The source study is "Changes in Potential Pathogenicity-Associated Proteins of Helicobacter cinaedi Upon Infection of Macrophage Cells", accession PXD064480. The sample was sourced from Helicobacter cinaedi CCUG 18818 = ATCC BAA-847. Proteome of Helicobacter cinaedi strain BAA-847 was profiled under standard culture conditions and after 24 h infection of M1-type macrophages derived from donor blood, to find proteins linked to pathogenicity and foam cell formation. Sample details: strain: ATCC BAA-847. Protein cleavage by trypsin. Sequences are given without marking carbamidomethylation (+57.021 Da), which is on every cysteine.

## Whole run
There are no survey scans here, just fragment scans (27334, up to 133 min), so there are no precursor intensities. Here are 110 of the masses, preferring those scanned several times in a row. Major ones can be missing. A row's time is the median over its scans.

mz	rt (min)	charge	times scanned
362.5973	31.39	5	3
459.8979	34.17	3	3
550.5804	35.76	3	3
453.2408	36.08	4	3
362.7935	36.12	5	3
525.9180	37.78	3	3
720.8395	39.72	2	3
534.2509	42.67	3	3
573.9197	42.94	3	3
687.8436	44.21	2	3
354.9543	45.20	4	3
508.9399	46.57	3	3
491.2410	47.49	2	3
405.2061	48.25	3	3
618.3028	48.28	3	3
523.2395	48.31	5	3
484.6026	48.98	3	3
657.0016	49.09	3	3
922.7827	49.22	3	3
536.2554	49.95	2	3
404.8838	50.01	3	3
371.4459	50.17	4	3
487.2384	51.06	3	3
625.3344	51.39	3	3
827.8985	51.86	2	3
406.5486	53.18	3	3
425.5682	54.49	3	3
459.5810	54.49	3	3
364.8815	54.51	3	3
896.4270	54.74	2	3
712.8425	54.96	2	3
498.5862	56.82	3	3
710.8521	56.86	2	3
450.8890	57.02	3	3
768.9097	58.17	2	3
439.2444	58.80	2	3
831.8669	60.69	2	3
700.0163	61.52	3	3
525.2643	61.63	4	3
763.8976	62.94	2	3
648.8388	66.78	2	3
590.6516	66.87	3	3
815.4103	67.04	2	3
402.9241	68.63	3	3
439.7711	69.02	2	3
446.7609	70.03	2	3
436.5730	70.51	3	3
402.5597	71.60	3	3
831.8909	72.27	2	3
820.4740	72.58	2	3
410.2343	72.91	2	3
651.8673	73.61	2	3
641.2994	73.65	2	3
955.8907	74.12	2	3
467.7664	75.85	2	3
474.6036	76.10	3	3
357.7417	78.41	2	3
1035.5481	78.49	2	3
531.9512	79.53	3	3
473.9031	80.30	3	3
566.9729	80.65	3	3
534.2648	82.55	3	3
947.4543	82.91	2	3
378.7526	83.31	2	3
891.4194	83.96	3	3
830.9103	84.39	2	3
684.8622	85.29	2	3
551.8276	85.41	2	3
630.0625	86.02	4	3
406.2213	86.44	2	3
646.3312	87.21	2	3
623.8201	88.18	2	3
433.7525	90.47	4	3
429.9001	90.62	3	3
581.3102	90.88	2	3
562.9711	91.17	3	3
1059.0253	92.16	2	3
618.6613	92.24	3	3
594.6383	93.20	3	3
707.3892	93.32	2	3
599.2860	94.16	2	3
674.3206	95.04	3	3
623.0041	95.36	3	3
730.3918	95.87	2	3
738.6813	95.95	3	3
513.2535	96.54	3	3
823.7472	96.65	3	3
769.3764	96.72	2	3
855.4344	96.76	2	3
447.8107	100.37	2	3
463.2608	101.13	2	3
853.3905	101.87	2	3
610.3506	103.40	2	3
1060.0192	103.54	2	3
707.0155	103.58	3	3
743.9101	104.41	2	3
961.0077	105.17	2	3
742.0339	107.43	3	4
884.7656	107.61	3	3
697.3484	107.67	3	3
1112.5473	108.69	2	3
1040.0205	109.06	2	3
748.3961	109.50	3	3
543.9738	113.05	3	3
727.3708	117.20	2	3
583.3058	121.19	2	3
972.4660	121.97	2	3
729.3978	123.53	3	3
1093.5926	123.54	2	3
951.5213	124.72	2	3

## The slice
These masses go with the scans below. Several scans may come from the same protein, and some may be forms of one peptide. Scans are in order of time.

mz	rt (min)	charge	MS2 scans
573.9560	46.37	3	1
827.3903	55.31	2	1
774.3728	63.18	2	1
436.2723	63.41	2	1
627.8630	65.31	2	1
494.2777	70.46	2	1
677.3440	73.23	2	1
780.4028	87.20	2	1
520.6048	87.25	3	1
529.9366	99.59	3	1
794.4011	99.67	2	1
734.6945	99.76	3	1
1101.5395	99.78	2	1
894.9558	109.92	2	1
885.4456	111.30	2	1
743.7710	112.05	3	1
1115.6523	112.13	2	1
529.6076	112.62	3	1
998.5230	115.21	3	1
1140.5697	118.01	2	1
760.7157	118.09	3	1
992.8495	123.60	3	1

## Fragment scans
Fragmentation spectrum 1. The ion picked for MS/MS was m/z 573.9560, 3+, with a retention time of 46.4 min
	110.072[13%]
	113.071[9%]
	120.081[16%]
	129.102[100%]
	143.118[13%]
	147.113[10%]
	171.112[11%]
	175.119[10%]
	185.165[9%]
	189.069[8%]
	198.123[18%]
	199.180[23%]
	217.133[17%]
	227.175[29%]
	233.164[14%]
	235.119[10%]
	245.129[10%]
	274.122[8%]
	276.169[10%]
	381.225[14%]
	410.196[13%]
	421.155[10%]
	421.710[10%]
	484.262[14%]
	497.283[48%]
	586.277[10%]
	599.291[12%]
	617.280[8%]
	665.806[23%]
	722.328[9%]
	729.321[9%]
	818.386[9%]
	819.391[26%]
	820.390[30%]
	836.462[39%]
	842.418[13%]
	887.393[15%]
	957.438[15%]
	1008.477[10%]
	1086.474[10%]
Peak annotations: none
Proposed peptides: no confident match

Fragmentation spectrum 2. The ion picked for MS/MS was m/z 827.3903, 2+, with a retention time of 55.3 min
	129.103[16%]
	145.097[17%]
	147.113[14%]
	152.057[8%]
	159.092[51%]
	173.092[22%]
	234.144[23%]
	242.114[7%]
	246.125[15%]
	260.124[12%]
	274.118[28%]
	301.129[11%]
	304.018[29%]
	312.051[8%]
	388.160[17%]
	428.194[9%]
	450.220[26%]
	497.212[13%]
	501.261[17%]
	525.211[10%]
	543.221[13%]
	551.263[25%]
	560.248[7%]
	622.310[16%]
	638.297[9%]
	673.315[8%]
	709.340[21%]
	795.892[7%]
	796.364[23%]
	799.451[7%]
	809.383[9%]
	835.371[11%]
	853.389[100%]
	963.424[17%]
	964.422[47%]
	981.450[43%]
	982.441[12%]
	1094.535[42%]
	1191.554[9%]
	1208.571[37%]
Peak annotations:
- 147.11: y1 +K
- 234.14: y2 +S
- 450.22: y4 +SE
- 551.26: y5 +T
- 622.31: y6 +A
- 709.34: y7 +S
- 796.36: y8 +S
- 853.39: y9 +G
- 981.45: y10 +Q
- 1094.54: y11 +L
- 1208.57: y12 +N
- 173.09: b2 +TA
- 260.12: b3 +S
- 560.25: b5 +WN
- 129.10: y1-H2O
- 835.37: y9-H2O
- 964.42: y10-NH3
- 1191.55: y12-NH3
- 242.11: b3-H2O
- 428.19: b4-H2O
- 543.22: b5-NH3
- 145.10: a2
- 246.13: int. SW-CO
- 274.12: int. SW
- 301.13: int. WN
- 388.16: int. SWN
- 159.09: imm(W)
Proposed peptides:
* TASWNLQGSSATSESK (prob. 99%)
Protein: Cytolethal distending toxin subunit B (HCBAA847_0733, A0AAI8MLZ0)

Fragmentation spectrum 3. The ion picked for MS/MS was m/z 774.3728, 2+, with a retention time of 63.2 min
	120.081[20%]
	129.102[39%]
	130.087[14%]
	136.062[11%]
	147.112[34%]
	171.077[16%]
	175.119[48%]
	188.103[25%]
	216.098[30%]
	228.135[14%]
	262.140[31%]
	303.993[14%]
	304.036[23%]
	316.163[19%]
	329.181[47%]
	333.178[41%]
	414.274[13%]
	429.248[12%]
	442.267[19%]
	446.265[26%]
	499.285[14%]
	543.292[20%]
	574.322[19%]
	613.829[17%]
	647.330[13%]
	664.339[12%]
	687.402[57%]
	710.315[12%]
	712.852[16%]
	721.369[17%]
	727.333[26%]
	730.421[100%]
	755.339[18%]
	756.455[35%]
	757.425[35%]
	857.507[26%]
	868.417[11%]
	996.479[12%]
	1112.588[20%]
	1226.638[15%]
Peak annotations: none
Proposed peptides: unidentified

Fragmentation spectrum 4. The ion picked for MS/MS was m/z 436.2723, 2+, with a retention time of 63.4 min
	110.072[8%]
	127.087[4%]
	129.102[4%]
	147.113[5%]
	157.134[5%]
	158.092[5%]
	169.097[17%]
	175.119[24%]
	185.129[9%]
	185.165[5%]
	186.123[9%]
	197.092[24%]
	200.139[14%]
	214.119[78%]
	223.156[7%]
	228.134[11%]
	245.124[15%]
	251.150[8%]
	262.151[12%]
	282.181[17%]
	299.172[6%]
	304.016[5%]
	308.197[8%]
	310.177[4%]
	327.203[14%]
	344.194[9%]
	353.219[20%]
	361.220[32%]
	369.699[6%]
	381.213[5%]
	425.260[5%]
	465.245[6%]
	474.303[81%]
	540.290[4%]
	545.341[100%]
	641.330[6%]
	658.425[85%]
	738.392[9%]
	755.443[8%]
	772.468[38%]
Peak annotations:
- 175.12: y1 +R
- 262.15: y2 +S
- 361.22: y3 +V
- 474.30: y4 +I
- 545.34: y5 +A
- 658.43: y6 +L
- 772.47: y7 +N
- 214.12: b2 +VN
- 327.20: b3 +L
- 158.09: y1-NH3
- 245.12: y2-NH3
- 344.19: y3-NH3
- 755.44: y7-NH3
- 197.09: b2-NH3
- 310.18: b3-NH3
- 381.21: b4-NH3
- 186.12: a2
- 157.13: int. LA-CO
- 185.13: int. LA
- 200.14: int. NL-CO
- 228.13: int. NL
- 299.17: int. NLA
Proposed peptides:
* VNLAIVSR (prob. 99%)
Protein: Cytolethal distending toxin subunit B (HCBAA847_0733, A0AAI8MLZ0)

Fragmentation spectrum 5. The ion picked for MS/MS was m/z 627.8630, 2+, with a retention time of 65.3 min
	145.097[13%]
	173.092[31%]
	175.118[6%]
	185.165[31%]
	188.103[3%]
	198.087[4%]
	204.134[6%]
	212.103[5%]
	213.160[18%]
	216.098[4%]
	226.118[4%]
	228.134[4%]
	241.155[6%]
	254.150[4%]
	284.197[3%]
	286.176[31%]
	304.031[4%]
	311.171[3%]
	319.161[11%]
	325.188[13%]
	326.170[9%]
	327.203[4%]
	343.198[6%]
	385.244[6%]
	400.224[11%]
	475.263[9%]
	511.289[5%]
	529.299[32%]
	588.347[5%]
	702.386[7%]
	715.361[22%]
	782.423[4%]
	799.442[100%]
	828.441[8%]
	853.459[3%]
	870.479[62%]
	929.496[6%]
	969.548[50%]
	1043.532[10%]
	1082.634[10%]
Peak annotations:
- 175.12: y1 +R
- 475.26: y4 +ATQ
- 588.35: y5 +I
- 702.39: y6 +N
- 799.44: y7 +P
- 400.22: y7^2+
- 870.48: y8 +A
- 969.55: y9 +V
- 1082.63: y10 +I
- 173.09: b2 +TA
- 286.18: b3 +I
- 385.24: b4 +V
- 853.46: y8-NH3
- 145.10: a2
- 212.10: int. PN
- 228.13: int. NI
- 284.20: int. AIV
- 325.19: int. PNI
Proposed peptides:
* TAIVAPNIATQR (prob. 99%)
Protein: Cytolethal distending toxin subunit B (HCBAA847_0733, A0AAI8MLZ0)
Further peaks fit a co-eluting peptide: VINTLGEPIDGK, 2+, precursor 628.35. Ions: y2 204.13, b2 213.16, y3 319.16, b3 327.20, y5 529.30, y7 715.36, y8 828.44, y9 929.50, y10 1043.53

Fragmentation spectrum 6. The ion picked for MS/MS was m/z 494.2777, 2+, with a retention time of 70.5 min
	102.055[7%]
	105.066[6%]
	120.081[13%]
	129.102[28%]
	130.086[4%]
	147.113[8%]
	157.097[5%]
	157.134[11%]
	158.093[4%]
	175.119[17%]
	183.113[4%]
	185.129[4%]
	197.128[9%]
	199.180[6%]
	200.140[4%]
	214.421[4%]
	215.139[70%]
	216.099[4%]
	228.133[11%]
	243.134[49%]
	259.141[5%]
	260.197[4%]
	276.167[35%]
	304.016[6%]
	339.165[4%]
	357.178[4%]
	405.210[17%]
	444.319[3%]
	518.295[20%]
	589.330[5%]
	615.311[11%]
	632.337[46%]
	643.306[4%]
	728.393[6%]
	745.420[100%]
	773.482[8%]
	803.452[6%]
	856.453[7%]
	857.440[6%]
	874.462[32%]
Peak annotations:
- 175.12: y1 +R
- 276.17: y2 +T
- 405.21: y3 +E
- 518.30: y4 +L
- 632.34: y5 +N
- 745.42: y6 +L
- 874.46: y7 +E
- 243.13: b2 +LE
- 158.09: y1-NH3
- 259.14: y2-NH3
- 615.31: y5-NH3
- 728.39: y6-NH3
- 856.45: y7-H2O
- 857.44: y7-NH3
- 215.14: a2
- 200.14: int. LN-CO
- 228.13: int. LN
- 339.17: int. ELN-H2O
- 357.18: int. ELN
- 102.06: imm(E)
Proposed peptides:
* LELNLETR (prob. 99%)
Protein: Cytolethal distending toxin subunit B (HCBAA847_0733, A0AAI8MLZ0)

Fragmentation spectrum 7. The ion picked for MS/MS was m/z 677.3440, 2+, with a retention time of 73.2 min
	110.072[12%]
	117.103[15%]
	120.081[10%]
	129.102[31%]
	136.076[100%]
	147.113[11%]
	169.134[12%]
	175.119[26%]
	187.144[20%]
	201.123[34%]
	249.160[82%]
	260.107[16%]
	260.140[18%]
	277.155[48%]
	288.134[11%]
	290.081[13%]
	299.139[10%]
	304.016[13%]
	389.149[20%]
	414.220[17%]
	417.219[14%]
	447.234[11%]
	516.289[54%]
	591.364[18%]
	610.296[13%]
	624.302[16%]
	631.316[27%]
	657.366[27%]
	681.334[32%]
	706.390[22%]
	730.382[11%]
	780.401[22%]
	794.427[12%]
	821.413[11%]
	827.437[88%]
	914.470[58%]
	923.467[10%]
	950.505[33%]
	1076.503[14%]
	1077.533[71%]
Peak annotations:
- 175.12: y1 +R
- 417.22: y4 +GAN
- 516.29: y5 +V
- 631.32: y6 +D
- 730.38: y7 +V
- 827.44: y8 +P
- 414.22: y8^2+
- 914.47: y9 +S
- 1077.53: y10 +Y
- 277.16: b2 +IY
- 624.30: b5 +YSP
- 249.16: a2
- 136.08: imm(Y)
Proposed peptides:
* IYYSPVDVGANR (prob. 99%)
Protein: Cytolethal distending toxin subunit B (HCBAA847_0733, A0AAI8MLZ0)

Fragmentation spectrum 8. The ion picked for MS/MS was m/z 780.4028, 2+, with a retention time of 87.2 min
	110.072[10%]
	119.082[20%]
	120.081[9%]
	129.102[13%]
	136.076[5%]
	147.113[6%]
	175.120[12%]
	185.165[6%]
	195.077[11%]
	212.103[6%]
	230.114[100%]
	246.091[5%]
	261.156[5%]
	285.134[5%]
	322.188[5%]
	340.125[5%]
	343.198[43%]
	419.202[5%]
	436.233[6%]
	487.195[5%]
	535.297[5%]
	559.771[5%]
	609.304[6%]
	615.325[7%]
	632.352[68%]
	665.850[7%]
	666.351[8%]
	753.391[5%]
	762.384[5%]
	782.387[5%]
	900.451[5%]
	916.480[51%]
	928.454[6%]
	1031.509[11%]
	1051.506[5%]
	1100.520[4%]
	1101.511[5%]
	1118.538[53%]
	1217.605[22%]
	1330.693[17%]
Peak annotations:
- 175.12: y1 +R
- 322.19: y2 +F
- 436.23: y3 +N
- 535.30: y4 +V
- 632.35: y5 +P
- 916.48: y7 +HF
- 1031.51: y8 +D
- 1118.54: y9 +S
- 559.77: y9^2+
- 1217.61: y10 +V
- 609.30: y10^2+
- 1330.69: y11 +L
- 665.85: y11^2+
- 230.11: b2 +TQ
- 343.20: b3 +L
- 928.45: b8
- 419.20: y3-NH3
- 615.33: y5-NH3
- 1100.52: y9-H2O
- 1101.51: y9-NH3
- 212.10: b2-H2O
- 285.13: int. HF
- 340.13: int. SDH
- 487.20: int. SDHF
- 110.07: imm(H)
- 120.08: imm(F)
- 666.35: y11^2+ isotope
Proposed peptides:
* TQLVSDHFPVNFR (prob. 99%)
Protein: Cytolethal distending toxin subunit B (HCBAA847_0733, A0AAI8MLZ0)

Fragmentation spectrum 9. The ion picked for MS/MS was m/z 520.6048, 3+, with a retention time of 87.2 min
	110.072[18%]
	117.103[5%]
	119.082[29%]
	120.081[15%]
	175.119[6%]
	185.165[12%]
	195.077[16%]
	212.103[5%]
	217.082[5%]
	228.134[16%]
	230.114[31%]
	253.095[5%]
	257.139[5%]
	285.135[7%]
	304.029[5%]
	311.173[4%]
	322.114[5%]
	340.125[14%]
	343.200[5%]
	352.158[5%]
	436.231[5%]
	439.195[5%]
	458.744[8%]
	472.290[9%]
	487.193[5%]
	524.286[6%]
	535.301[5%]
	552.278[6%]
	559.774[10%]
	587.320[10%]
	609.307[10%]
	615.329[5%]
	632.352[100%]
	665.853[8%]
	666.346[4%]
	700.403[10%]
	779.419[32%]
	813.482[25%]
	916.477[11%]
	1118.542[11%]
The same neutral mass as scan 8, in a different charge state and at about the same time. The peaks in common include that scan's y3, y4, y5, y7, y9, y9^2+, y10^2+ and y11^2+.
Peak annotations:
- 175.12: y1 +R
- 436.23: y3 +NF
- 535.30: y4 +V
- 632.35: y5 +P
- 779.42: y6 +F
- 916.48: y7 +H
- 458.74: y7^2+
- 1118.54: y9 +SD
- 559.77: y9^2+
- 609.31: y10^2+ +V
- 665.85: y11^2+ +L
- 230.11: b2 +TQ
- 343.20: b3 +L
- 615.33: y5-NH3
- 212.10: b2-H2O
- 253.10: int. DH
- 257.14: int. HF-CO
- 285.14: int. HF
- 311.17: int. PVN
- 322.11: int. SDH-H2O
- 340.13: int. SDH
- 439.20: int. VSDH
- 487.19: int. SDHF
- 110.07: imm(H)
- 120.08: imm(F)
Proposed peptides:
* TQLVSDHFPVNFR (prob. 99%)
Protein: Cytolethal distending toxin subunit B (HCBAA847_0733, A0AAI8MLZ0)

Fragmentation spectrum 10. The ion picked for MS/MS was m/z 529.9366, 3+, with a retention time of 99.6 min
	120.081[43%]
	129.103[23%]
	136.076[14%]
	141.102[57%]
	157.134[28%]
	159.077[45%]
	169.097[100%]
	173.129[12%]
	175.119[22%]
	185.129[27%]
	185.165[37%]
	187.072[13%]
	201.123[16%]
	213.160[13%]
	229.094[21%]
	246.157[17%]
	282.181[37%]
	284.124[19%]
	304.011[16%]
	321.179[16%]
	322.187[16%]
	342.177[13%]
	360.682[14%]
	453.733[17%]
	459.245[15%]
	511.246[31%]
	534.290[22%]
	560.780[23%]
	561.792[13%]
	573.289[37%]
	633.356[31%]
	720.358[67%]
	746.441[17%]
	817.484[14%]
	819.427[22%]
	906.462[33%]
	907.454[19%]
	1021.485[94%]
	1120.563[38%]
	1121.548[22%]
Peak annotations:
- 175.12: y1 +R
- 322.19: y2 +F
- 459.25: y3 +H
- 573.29: y4 +N
- 720.36: y5 +F
- 360.68: y5^2+
- 819.43: y6 +V
- 906.46: y7 +S
- 453.73: y7^2+
- 1021.49: y8 +N[Deamidated]
- 511.25: y8^2+
- 1120.56: y9 +V
- 560.78: y9^2+
- 187.07: b2 +DA
- 284.12: b3 +P
- 159.08: a2
- 141.10: int. AP-CO
- 157.13: int. AI-CO
- 169.10: int. AP
- 185.13: int. AI
- 185.17: int. IV-CO
- 213.16: int. IV
- 282.18: int. PAI
- 120.08: imm(F)
Proposed peptides:
* DAPAIVN[Deamidated]SVFNHFR (prob. 99%)
Protein: Cytolethal distending toxin subunit B (HCBAA847_0733, A0AAI8MLZ0)

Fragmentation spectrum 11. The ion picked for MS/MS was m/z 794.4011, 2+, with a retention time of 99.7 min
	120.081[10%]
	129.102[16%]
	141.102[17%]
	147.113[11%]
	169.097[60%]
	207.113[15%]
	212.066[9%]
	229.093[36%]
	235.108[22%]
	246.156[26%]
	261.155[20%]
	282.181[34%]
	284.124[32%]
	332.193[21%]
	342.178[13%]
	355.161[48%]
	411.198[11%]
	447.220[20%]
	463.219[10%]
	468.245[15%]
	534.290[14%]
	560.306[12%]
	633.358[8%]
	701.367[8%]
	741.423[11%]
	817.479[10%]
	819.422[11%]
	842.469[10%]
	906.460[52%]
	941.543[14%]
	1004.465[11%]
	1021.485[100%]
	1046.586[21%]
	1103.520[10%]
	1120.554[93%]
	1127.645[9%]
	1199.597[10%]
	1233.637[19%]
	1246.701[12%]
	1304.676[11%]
Same neutral mass as scan 10, at another charge and at about the same time. Recurring here: scan 10's b3, y6, y7, y8 and y9.
Peak annotations:
- 819.42: y6
- 906.46: y7 +S
- 1021.49: y8 +N[Deamidated]
- 1120.55: y9 +V
- 1233.64: y10 +I
- 1304.68: y11 +A
- 701.37: y12^2+ +P
- 284.12: b3 +DAP
- 355.16: b4 +A
- 468.25: b5 +I
- 1004.47: y8-NH3
- 1103.52: y9-NH3
- 141.10: int. AP-CO
- 169.10: int. AP
- 282.18: int. PAI
- 120.08: imm(F)
Proposed peptides:
* DAPAIVN[Deamidated]SVFNHFR (prob. 99%)
Protein: Cytolethal distending toxin subunit B (HCBAA847_0733, A0AAI8MLZ0)

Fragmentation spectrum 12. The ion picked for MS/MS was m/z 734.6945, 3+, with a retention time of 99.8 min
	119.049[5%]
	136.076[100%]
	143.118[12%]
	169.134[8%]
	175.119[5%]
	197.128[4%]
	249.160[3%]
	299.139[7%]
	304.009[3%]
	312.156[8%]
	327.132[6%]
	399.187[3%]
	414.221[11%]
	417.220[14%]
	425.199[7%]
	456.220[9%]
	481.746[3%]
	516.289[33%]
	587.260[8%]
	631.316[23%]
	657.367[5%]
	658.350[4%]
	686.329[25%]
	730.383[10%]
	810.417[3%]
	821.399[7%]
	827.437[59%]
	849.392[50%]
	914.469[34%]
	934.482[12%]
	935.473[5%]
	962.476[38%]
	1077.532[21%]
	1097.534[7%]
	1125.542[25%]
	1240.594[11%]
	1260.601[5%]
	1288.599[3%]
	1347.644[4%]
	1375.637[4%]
Against scan 7, this peptide measures about 848.39 Da heavier. The peaks in common include that scan's y4, y5, y6, y7, y8, y8^2+, y9 and y10. Shifted by that mass: that scan's b2 to 1125.54 (b9 here).
Peak annotations:
- 175.12: y1 +R
- 417.22: y4 +GAN
- 516.29: y5 +V
- 631.32: y6 +D
- 730.38: y7 +V
- 827.44: y8 +P
- 414.22: y8^2+
- 914.47: y9 +S
- 1077.53: y10 +Y
- 1240.59: y11 +Y
- 456.22: b4
- 587.26: b5 +M
- 686.33: b6 +V
- 849.39: b7 +Y
- 425.20: b7^2+
- 962.48: b8 +I
- 481.75: b8^2+
- 1125.54: b9 +Y
- 1288.60: b10 +Y
- 1375.64: b11 +S
- 810.42: y8-NH3
- 821.40: a7
- 934.48: a8
- 1260.60: a10
- 1347.64: a11
- 169.13: int. PV-CO
- 197.13: int. PV
- 299.14: int. YY-CO
- 312.16: int. PVD
- 327.13: int. YY
- 399.19: int. SPVD
- 136.08: imm(Y)
Proposed peptides:
* SRPDMVYIYYSPVDVGANR (prob. 99%)
Protein: Cytolethal distending toxin subunit B (HCBAA847_0733, A0AAI8MLZ0)

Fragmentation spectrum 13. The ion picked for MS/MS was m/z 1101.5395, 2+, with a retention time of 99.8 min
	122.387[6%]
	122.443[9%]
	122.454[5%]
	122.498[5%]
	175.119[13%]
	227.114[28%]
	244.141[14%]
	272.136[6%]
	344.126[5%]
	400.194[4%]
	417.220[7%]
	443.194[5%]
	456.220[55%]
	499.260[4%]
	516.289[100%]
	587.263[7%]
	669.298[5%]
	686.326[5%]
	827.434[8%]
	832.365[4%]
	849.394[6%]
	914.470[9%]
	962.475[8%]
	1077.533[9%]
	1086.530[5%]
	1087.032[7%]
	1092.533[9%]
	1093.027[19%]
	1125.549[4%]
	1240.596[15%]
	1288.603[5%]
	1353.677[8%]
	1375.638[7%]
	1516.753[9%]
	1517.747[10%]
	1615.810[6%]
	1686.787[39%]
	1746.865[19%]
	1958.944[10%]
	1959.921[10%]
The same neutral mass as scan 12, at another charge and at about the same time. The peaks in common include that scan's b11, y1, y4, y5, y8, y9, y10 and y11.
Peak annotations:
- 175.12: y1 +R
- 417.22: y4 +GAN
- 516.29: y5 +V
- 827.43: y8 +PVD
- 914.47: y9 +S
- 1077.53: y10 +Y
- 1240.60: y11 +Y
- 1353.68: y12 +I
- 1516.75: y13 +Y
- 1615.81: y14 +V
- 1746.87: y15 +M
- 1958.94: y17 +PD
- 244.14: b2 +SR
- 456.22: b4 +PD
- 587.26: b5 +M
- 686.33: b6 +V
- 849.39: b7 +Y
- 962.48: b8 +I
- 1125.55: b9 +Y
- 1288.60: b10 +Y
- 1375.64: b11 +S
- 1686.79: b14 +PVD
- 272.14: y2-NH3
- 400.19: y4-NH3
- 499.26: y5-NH3
- 227.11: b2-NH3
- 669.30: b6-NH3
- 832.37: b7-NH3
- 1092.53: p-H2O^2+
- 1093.03: p-NH3^2+
- 344.13: int. PDM
- 443.19: int. PDMV
- 1517.75: y13 isotope
Proposed peptides:
* SRPDMVYIYYSPVDVGANR (prob. 99%)
Protein: Cytolethal distending toxin subunit B (HCBAA847_0733, A0AAI8MLZ0)

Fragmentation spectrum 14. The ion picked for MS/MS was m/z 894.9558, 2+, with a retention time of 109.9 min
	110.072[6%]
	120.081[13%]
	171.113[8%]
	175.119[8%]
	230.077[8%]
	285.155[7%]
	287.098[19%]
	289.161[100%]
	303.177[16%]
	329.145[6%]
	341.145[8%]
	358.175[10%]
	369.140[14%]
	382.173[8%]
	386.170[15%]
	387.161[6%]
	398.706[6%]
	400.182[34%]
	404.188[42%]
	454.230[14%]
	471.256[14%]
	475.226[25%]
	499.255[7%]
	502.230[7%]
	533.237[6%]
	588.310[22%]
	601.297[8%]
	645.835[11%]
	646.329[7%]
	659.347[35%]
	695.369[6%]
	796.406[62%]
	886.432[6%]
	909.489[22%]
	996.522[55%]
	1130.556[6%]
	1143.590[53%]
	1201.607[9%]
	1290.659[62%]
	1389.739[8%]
Peak annotations:
- 175.12: y1 +R
- 289.16: y3 +GG
- 404.19: y4 +N[Deamidated]
- 475.23: y5 +A
- 588.31: y6 +L
- 659.35: y7 +A
- 796.41: y8 +H
- 398.71: y8^2+
- 909.49: y9 +I
- 996.52: y10 +S
- 1143.59: y11 +F
- 1290.66: y12 +F
- 645.84: y12^2+
- 1389.74: y13 +V
- 695.37: y13^2+
- 171.11: b2 +IG
- 285.16: b3 +N
- 400.18: b4 +D
- 499.26: b5 +V
- 1130.56: b10
- 1201.61: b11 +A
- 601.30: b11^2+
- 387.16: y4-NH3
- 382.17: b4-H2O
- 471.26: a5
- 230.08: int. ND
- 287.10: int. GND
- 329.15: int. NDV
- 386.17: int. GNDV
- 110.07: imm(H)
- 120.08: imm(F)
Proposed peptides:
* IGNDVFFSIHALAN[Deamidated]GGR (prob. 99%)
Protein: Cytolethal distending toxin subunit B (HCBAA847_0733, A0AAI8MLZ0)

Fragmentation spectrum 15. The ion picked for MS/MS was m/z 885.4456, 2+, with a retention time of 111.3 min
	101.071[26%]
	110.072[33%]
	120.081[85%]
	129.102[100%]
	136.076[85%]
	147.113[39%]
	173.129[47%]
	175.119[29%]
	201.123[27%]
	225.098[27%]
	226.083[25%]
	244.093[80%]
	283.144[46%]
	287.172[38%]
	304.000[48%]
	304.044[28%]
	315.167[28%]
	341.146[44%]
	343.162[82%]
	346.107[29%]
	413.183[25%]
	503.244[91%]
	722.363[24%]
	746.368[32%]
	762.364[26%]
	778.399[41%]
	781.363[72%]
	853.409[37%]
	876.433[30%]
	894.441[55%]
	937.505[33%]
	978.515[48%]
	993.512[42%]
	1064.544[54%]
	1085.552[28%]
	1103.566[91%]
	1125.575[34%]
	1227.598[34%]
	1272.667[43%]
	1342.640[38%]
Peak annotations:
- 175.12: y1 +R
- 781.36: y8
- 894.44: y9 +I
- 993.51: y10 +V
- 1064.54: y11 +A
- 1227.60: y12 +Y
- 1342.64: y13 +D
- 315.17: b4
- 876.43: b9
- 287.17: a4
- 120.08: imm(F)
- 136.08: imm(Y)
Proposed peptides:
* SGGILDYAVIGNSGSGFR (prob. 90%)
Protein: Cytolethal distending toxin subunit B (HCBAA847_0733, A0AAI8MLZ0)

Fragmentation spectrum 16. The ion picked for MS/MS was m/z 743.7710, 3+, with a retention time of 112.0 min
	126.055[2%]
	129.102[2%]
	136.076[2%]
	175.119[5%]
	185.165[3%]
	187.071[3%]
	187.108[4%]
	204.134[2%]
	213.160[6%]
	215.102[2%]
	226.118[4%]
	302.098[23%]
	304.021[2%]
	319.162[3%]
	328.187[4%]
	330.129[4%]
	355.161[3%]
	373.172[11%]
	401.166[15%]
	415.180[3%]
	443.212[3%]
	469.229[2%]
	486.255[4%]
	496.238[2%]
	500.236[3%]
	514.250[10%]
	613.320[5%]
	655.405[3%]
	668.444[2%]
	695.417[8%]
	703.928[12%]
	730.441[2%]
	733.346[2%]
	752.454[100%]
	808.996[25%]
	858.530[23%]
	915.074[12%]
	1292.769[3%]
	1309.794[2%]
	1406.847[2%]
Peak annotations:
- 175.12: y1 +R
- 668.44: y6
- 1309.79: y12
- 655.41: y12^2+
- 1406.85: y13 +P
- 703.93: y13^2+
- 752.45: y14^2+ +P
- 809.00: y15^2+ +L
- 858.53: y16^2+ +V
- 915.07: y17^2+ +I
- 187.07: b2 +AD
- 302.10: b3 +D
- 401.17: b4 +V
- 514.25: b5 +I
- 613.32: b6 +V
- 1292.77: y12-NH3
- 695.42: y13-NH3^2+
- 496.24: b5-H2O
- 373.17: a4
- 486.26: a5
- 185.17: int. VI-CO
- 187.11: int. VS
- 213.16: int. VI
- 215.10: int. DV
- 328.19: int. DVI
- 330.13: int. DDV
- 443.21: int. DDVI
Proposed peptides:
* ADDVIVLPPPTTVSRPIIGIR (prob. 99%)
Protein: Cytolethal distending toxin subunit B (HCBAA847_0733, A0AAI8MLZ0)

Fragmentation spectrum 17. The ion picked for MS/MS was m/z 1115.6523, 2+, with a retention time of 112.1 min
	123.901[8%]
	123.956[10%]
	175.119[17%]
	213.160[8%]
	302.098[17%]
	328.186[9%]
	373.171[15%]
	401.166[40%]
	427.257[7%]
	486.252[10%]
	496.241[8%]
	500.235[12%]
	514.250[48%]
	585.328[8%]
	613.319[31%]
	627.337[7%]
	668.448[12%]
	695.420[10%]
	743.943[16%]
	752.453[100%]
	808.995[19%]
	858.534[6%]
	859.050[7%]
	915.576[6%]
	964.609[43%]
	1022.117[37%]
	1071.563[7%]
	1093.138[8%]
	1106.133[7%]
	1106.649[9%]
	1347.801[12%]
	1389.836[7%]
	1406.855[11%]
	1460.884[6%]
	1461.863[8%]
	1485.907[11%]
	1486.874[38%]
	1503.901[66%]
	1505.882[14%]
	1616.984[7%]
Peak annotations:
- 175.12: y1 +R
- 668.45: y6
- 1406.86: y13
- 1503.90: y14 +P
- 752.45: y14^2+
- 1616.98: y15 +L
- 809.00: y15^2+
- 858.53: y16^2+ +V
- 964.61: y18^2+ +VI
- 1022.12: y19^2+ +D
- 302.10: b3 +ADD
- 401.17: b4 +V
- 514.25: b5 +I
- 613.32: b6 +V
- 695.42: y13-NH3^2+
- 1486.87: y14-NH3
- 743.94: y14-NH3^2+
- 496.24: b5-H2O
- 373.17: a4
- 486.25: a5
- 585.33: a6
- 213.16: int. VI
- 328.19: int. DVI
- 427.26: int. DVIV
Proposed peptides:
* ADDVIVLPPPTTVSRPIIGIR via the M+1 peak (prob. 90%)
Protein: Cytolethal distending toxin subunit B (HCBAA847_0733, A0AAI8MLZ0)

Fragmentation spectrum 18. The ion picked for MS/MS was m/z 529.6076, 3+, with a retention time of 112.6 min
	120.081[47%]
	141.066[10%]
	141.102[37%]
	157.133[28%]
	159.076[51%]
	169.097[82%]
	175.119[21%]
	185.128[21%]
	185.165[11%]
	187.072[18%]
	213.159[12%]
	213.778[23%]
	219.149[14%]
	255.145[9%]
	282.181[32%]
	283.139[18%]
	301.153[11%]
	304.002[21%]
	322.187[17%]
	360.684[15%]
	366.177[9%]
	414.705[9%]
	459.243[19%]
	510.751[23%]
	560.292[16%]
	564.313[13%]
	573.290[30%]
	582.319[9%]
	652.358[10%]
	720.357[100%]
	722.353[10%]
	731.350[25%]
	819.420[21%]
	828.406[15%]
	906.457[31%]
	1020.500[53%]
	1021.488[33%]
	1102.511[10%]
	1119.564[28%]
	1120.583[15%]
Against scan 11, the neutral mass is about 0.99 Da lighter. Shared peaks include that scan's y6 and y7. Moved by the same mass: scan 11's y8 to 1020.50, y9 to 1119.56.
Peak annotations:
- 175.12: y1 +R
- 322.19: y2 +F
- 459.24: y3 +H
- 573.29: y4 +N
- 720.36: y5 +F
- 360.68: y5^2+
- 819.42: y6 +V
- 906.46: y7 +S
- 1020.50: y8 +N
- 510.75: y8^2+
- 1119.56: y9 +V
- 560.29: y9^2+
- 652.36: y11^2+ +AI
- 187.07: b2 +DA
- 159.08: a2
- 141.10: int. AP-CO
- 157.13: int. AI-CO
- 169.10: int. AP
- 185.13: int. AI
- 185.17: int. IV-CO
- 213.16: int. IV
- 282.18: int. PAI
- 283.14: int. VNS-H2O
- 301.15: int. VNS
- 120.08: imm(F)
Proposed peptides:
* DAPAIVNSVFNHFR (prob. 99%)
Protein: Cytolethal distending toxin subunit B (HCBAA847_0733, A0AAI8MLZ0)

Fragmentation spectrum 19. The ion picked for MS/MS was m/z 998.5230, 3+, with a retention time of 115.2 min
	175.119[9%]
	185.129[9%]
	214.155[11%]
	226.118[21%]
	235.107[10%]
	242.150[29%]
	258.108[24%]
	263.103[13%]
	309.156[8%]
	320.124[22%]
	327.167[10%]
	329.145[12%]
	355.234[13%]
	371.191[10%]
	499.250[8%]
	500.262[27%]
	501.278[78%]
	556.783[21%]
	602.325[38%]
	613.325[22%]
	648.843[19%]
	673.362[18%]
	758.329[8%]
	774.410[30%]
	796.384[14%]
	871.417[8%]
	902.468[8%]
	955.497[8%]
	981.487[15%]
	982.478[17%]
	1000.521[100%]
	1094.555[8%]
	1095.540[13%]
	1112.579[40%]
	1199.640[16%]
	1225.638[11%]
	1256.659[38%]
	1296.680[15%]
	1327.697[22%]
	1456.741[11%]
Peak annotations:
- 175.12: y1 +R
- 501.28: y4 +PTQ
- 602.33: y5 +T
- 673.36: y6 +A
- 774.41: y7 +T
- 902.47: y8 +Q
- 500.26: y9^2+ +P
- 1199.64: y11 +SL
- 1256.66: y12 +G
- 1327.70: y13 +A
- 1456.74: y14 +E
- 242.15: b2 +QL
- 355.23: b3 +I
- 1225.64: b12
- 1296.68: b13 +A
- 796.38: b8-NH3
- 1094.56: b11-H2O
- 1095.54: b11-NH3
- 214.16: a2
- 185.13: int. LA
- 226.12: int. PQ
- 258.11: int. QE
- 309.16: int. PQT-H2O
- 327.17: int. PQT
- 329.15: int. QEA
- 371.19: int. LQE
- 499.25: int. PQTAT
Proposed peptides:
* QLISGENAADILALQEAGSLPQTATPTQR (prob. 99%)
Protein: Cytolethal distending toxin subunit B (HCBAA847_0733, A0AAI8MLZ0)

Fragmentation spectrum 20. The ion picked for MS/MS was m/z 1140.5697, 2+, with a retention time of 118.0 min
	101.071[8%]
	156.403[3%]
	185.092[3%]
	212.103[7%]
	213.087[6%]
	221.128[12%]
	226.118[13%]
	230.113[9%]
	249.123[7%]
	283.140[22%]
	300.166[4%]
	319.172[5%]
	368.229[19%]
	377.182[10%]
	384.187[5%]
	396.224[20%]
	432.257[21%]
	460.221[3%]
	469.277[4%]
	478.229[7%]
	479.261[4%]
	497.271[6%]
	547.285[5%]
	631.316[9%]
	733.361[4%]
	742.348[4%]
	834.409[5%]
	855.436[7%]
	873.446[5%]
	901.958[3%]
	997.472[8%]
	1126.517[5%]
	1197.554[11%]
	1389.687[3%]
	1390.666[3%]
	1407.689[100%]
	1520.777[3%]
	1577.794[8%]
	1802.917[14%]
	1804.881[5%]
Peak annotations:
- 319.17: y3 +GSR
- 432.26: y4 +L
- 547.29: y5 +D
- 733.36: y6 +W
- 834.41: y7 +T
- 997.47: y8 +Y
- 1126.52: y9 +E
- 1197.55: y10 +A
- 1407.69: y12 +PI
- 1520.78: y13 +I
- 1577.79: y14 +G
- 1802.92: y16 +PQ
- 901.96: y16^2+
- 249.12: b2 +TF
- 377.18: b3 +Q
- 478.23: b4 +T
- 873.45: b8
- 1389.69: y12-H2O
- 1390.67: y12-NH3
- 460.22: b4-H2O
- 742.35: b7-H2O
- 855.44: b8-H2O
- 221.13: a2
- 212.10: int. QT-H2O
- 226.12: int. PQ
- 230.11: int. QT
- 283.14: int. PQG
- 384.19: int. TPQG
- 396.22: int. PQGI
- 101.07: imm(Q)
Proposed peptides:
* TFQTPQGIPIAEYTWDLGSR (prob. 99%)
Protein: Cytolethal distending toxin subunit B (HCBAA847_0733, A0AAI8MLZ0)

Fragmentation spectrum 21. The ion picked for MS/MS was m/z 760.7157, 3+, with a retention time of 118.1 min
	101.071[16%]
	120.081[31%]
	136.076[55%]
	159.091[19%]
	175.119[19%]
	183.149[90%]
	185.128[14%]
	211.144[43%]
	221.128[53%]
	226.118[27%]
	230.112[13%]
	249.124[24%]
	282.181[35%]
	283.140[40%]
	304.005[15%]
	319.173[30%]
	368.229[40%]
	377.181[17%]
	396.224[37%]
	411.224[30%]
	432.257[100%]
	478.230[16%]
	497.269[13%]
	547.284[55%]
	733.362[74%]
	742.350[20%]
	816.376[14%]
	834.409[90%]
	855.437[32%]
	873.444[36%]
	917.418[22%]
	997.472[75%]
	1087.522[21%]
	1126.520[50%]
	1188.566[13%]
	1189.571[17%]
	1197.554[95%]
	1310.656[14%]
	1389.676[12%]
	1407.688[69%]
Same neutral mass as scan 20, in a different charge state and at about the same time. The peaks in common include that scan's y4, y5, y6, y7, y8, y9, y10 and y12.
Peak annotations:
- 175.12: y1 +R
- 319.17: y3 +GS
- 432.26: y4 +L
- 547.28: y5 +D
- 733.36: y6 +W
- 834.41: y7 +T
- 997.47: y8 +Y
- 1126.52: y9 +E
- 1197.55: y10 +A
- 1407.69: y12 +PI
- 249.12: b2 +TF
- 377.18: b3 +Q
- 478.23: b4 +T
- 873.44: b8
- 1389.68: y12-H2O
- 742.35: b7-H2O
- 855.44: b8-H2O
- 221.13: a2
- 183.15: int. IP-CO
- 185.13: int. IA
- 211.14: int. IP
- 226.12: int. PQ
- 230.11: int. QT
- 282.18: int. PIA
- 283.14: int. PQG
- 396.22: int. PQGI
- 411.22: int. PIAE
- 101.07: imm(Q)
- 120.08: imm(F)
- 136.08: imm(Y)
- 159.09: imm(W)
Proposed peptides:
* TFQTPQGIPIAEYTWDLGSR (prob. 99%)
Protein: Cytolethal distending toxin subunit B (HCBAA847_0733, A0AAI8MLZ0)

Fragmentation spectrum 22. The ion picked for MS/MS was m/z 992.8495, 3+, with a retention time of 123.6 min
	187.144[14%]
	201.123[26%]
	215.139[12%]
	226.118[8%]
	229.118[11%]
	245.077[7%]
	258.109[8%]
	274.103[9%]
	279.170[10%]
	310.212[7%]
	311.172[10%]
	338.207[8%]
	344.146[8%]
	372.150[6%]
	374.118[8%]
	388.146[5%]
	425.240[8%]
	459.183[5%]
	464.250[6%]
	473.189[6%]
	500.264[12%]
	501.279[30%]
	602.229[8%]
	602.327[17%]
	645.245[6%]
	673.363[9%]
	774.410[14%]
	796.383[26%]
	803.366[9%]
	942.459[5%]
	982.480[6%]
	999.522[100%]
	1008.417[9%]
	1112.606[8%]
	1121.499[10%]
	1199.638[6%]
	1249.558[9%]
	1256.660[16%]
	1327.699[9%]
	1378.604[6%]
Against scan 19, the neutral mass is about 17.02 Da lighter. Recurring here: scan 19's y4, y5, y6, y7, y9^2+, y11, y12 and y13. Shifted by that mass: scan 19's b3 to 338.21.
Peak annotations:
- 501.28: y4
- 602.33: y5 +T
- 673.36: y6 +A
- 774.41: y7 +T
- 999.52: y9 +PQ
- 500.26: y9^2+
- 1112.61: y10 +L
- 1199.64: y11 +S
- 1256.66: y12 +G
- 1327.70: y13 +A
- 338.21: b3 +[Gln->pyro-Glu]-QLI
- 425.24: b4 +S
- 796.38: b8
- 464.25: b5-H2O
- 310.21: a3
- 201.12: int. IS
- 226.12: int. PQ
- 229.12: int. DI
- 258.11: int. QE
- 274.10: int. SGE
- 372.15: int. GENA
- 388.15: int. SGEN
Proposed peptides:
* [Gln->pyro-Glu]-QLISGENAADILALQEAGSLPQTATPTQR (prob. 90%)
Protein: Cytolethal distending toxin subunit B (HCBAA847_0733, A0AAI8MLZ0)

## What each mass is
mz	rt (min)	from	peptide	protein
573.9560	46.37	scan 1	unknown	-
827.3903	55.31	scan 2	TASWNLQGSSATSESK	Cytolethal distending toxin subunit B (A0AAI8MLZ0)
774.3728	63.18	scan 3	unknown	-
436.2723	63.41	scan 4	VNLAIVSR	Cytolethal distending toxin subunit B (A0AAI8MLZ0)
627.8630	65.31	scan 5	TAIVAPNIATQR	Cytolethal distending toxin subunit B (A0AAI8MLZ0)
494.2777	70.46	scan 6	LELNLETR	Cytolethal distending toxin subunit B (A0AAI8MLZ0)
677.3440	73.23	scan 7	IYYSPVDVGANR	Cytolethal distending toxin subunit B (A0AAI8MLZ0)
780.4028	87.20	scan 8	TQLVSDHFPVNFR	Cytolethal distending toxin subunit B (A0AAI8MLZ0)
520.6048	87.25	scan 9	TQLVSDHFPVNFR	Cytolethal distending toxin subunit B (A0AAI8MLZ0)
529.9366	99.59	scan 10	DAPAIVN[Deamidated]SVFNHFR	Cytolethal distending toxin subunit B (A0AAI8MLZ0)
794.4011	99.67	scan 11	DAPAIVN[Deamidated]SVFNHFR	Cytolethal distending toxin subunit B (A0AAI8MLZ0)
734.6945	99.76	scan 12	SRPDMVYIYYSPVDVGANR	Cytolethal distending toxin subunit B (A0AAI8MLZ0)
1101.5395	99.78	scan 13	SRPDMVYIYYSPVDVGANR	Cytolethal distending toxin subunit B (A0AAI8MLZ0)
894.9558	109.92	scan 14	IGNDVFFSIHALAN[Deamidated]GGR	Cytolethal distending toxin subunit B (A0AAI8MLZ0)
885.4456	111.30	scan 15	SGGILDYAVIGNSGSGFR	Cytolethal distending toxin subunit B (A0AAI8MLZ0)
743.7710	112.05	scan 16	ADDVIVLPPPTTVSRPIIGIR	Cytolethal distending toxin subunit B (A0AAI8MLZ0)
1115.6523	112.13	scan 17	ADDVIVLPPPTTVSRPIIGIR via the M+1 peak	Cytolethal distending toxin subunit B (A0AAI8MLZ0)
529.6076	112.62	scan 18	DAPAIVNSVFNHFR	Cytolethal distending toxin subunit B (A0AAI8MLZ0)
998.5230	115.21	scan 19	QLISGENAADILALQEAGSLPQTATPTQR	Cytolethal distending toxin subunit B (A0AAI8MLZ0)
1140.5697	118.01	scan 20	TFQTPQGIPIAEYTWDLGSR	Cytolethal distending toxin subunit B (A0AAI8MLZ0)
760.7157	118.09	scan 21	TFQTPQGIPIAEYTWDLGSR	Cytolethal distending toxin subunit B (A0AAI8MLZ0)
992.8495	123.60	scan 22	[Gln->pyro-Glu]-QLISGENAADILALQEAGSLPQTATPTQR	Cytolethal distending toxin subunit B (A0AAI8MLZ0)

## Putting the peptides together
- Scans 2, 4, 5, 6, 7, 8, 9, 10, 11, 12, 13, 14, 15, 16, 17, 18, 19, 20, 21 and 22: 13 peptides of Cytolethal distending toxin subunit B (HCBAA847_0733, A0AAI8MLZ0). These scans cover residues 34-49, 56-131, 134-185, 207-214, 217-246 and 261-273 of its 278 residues.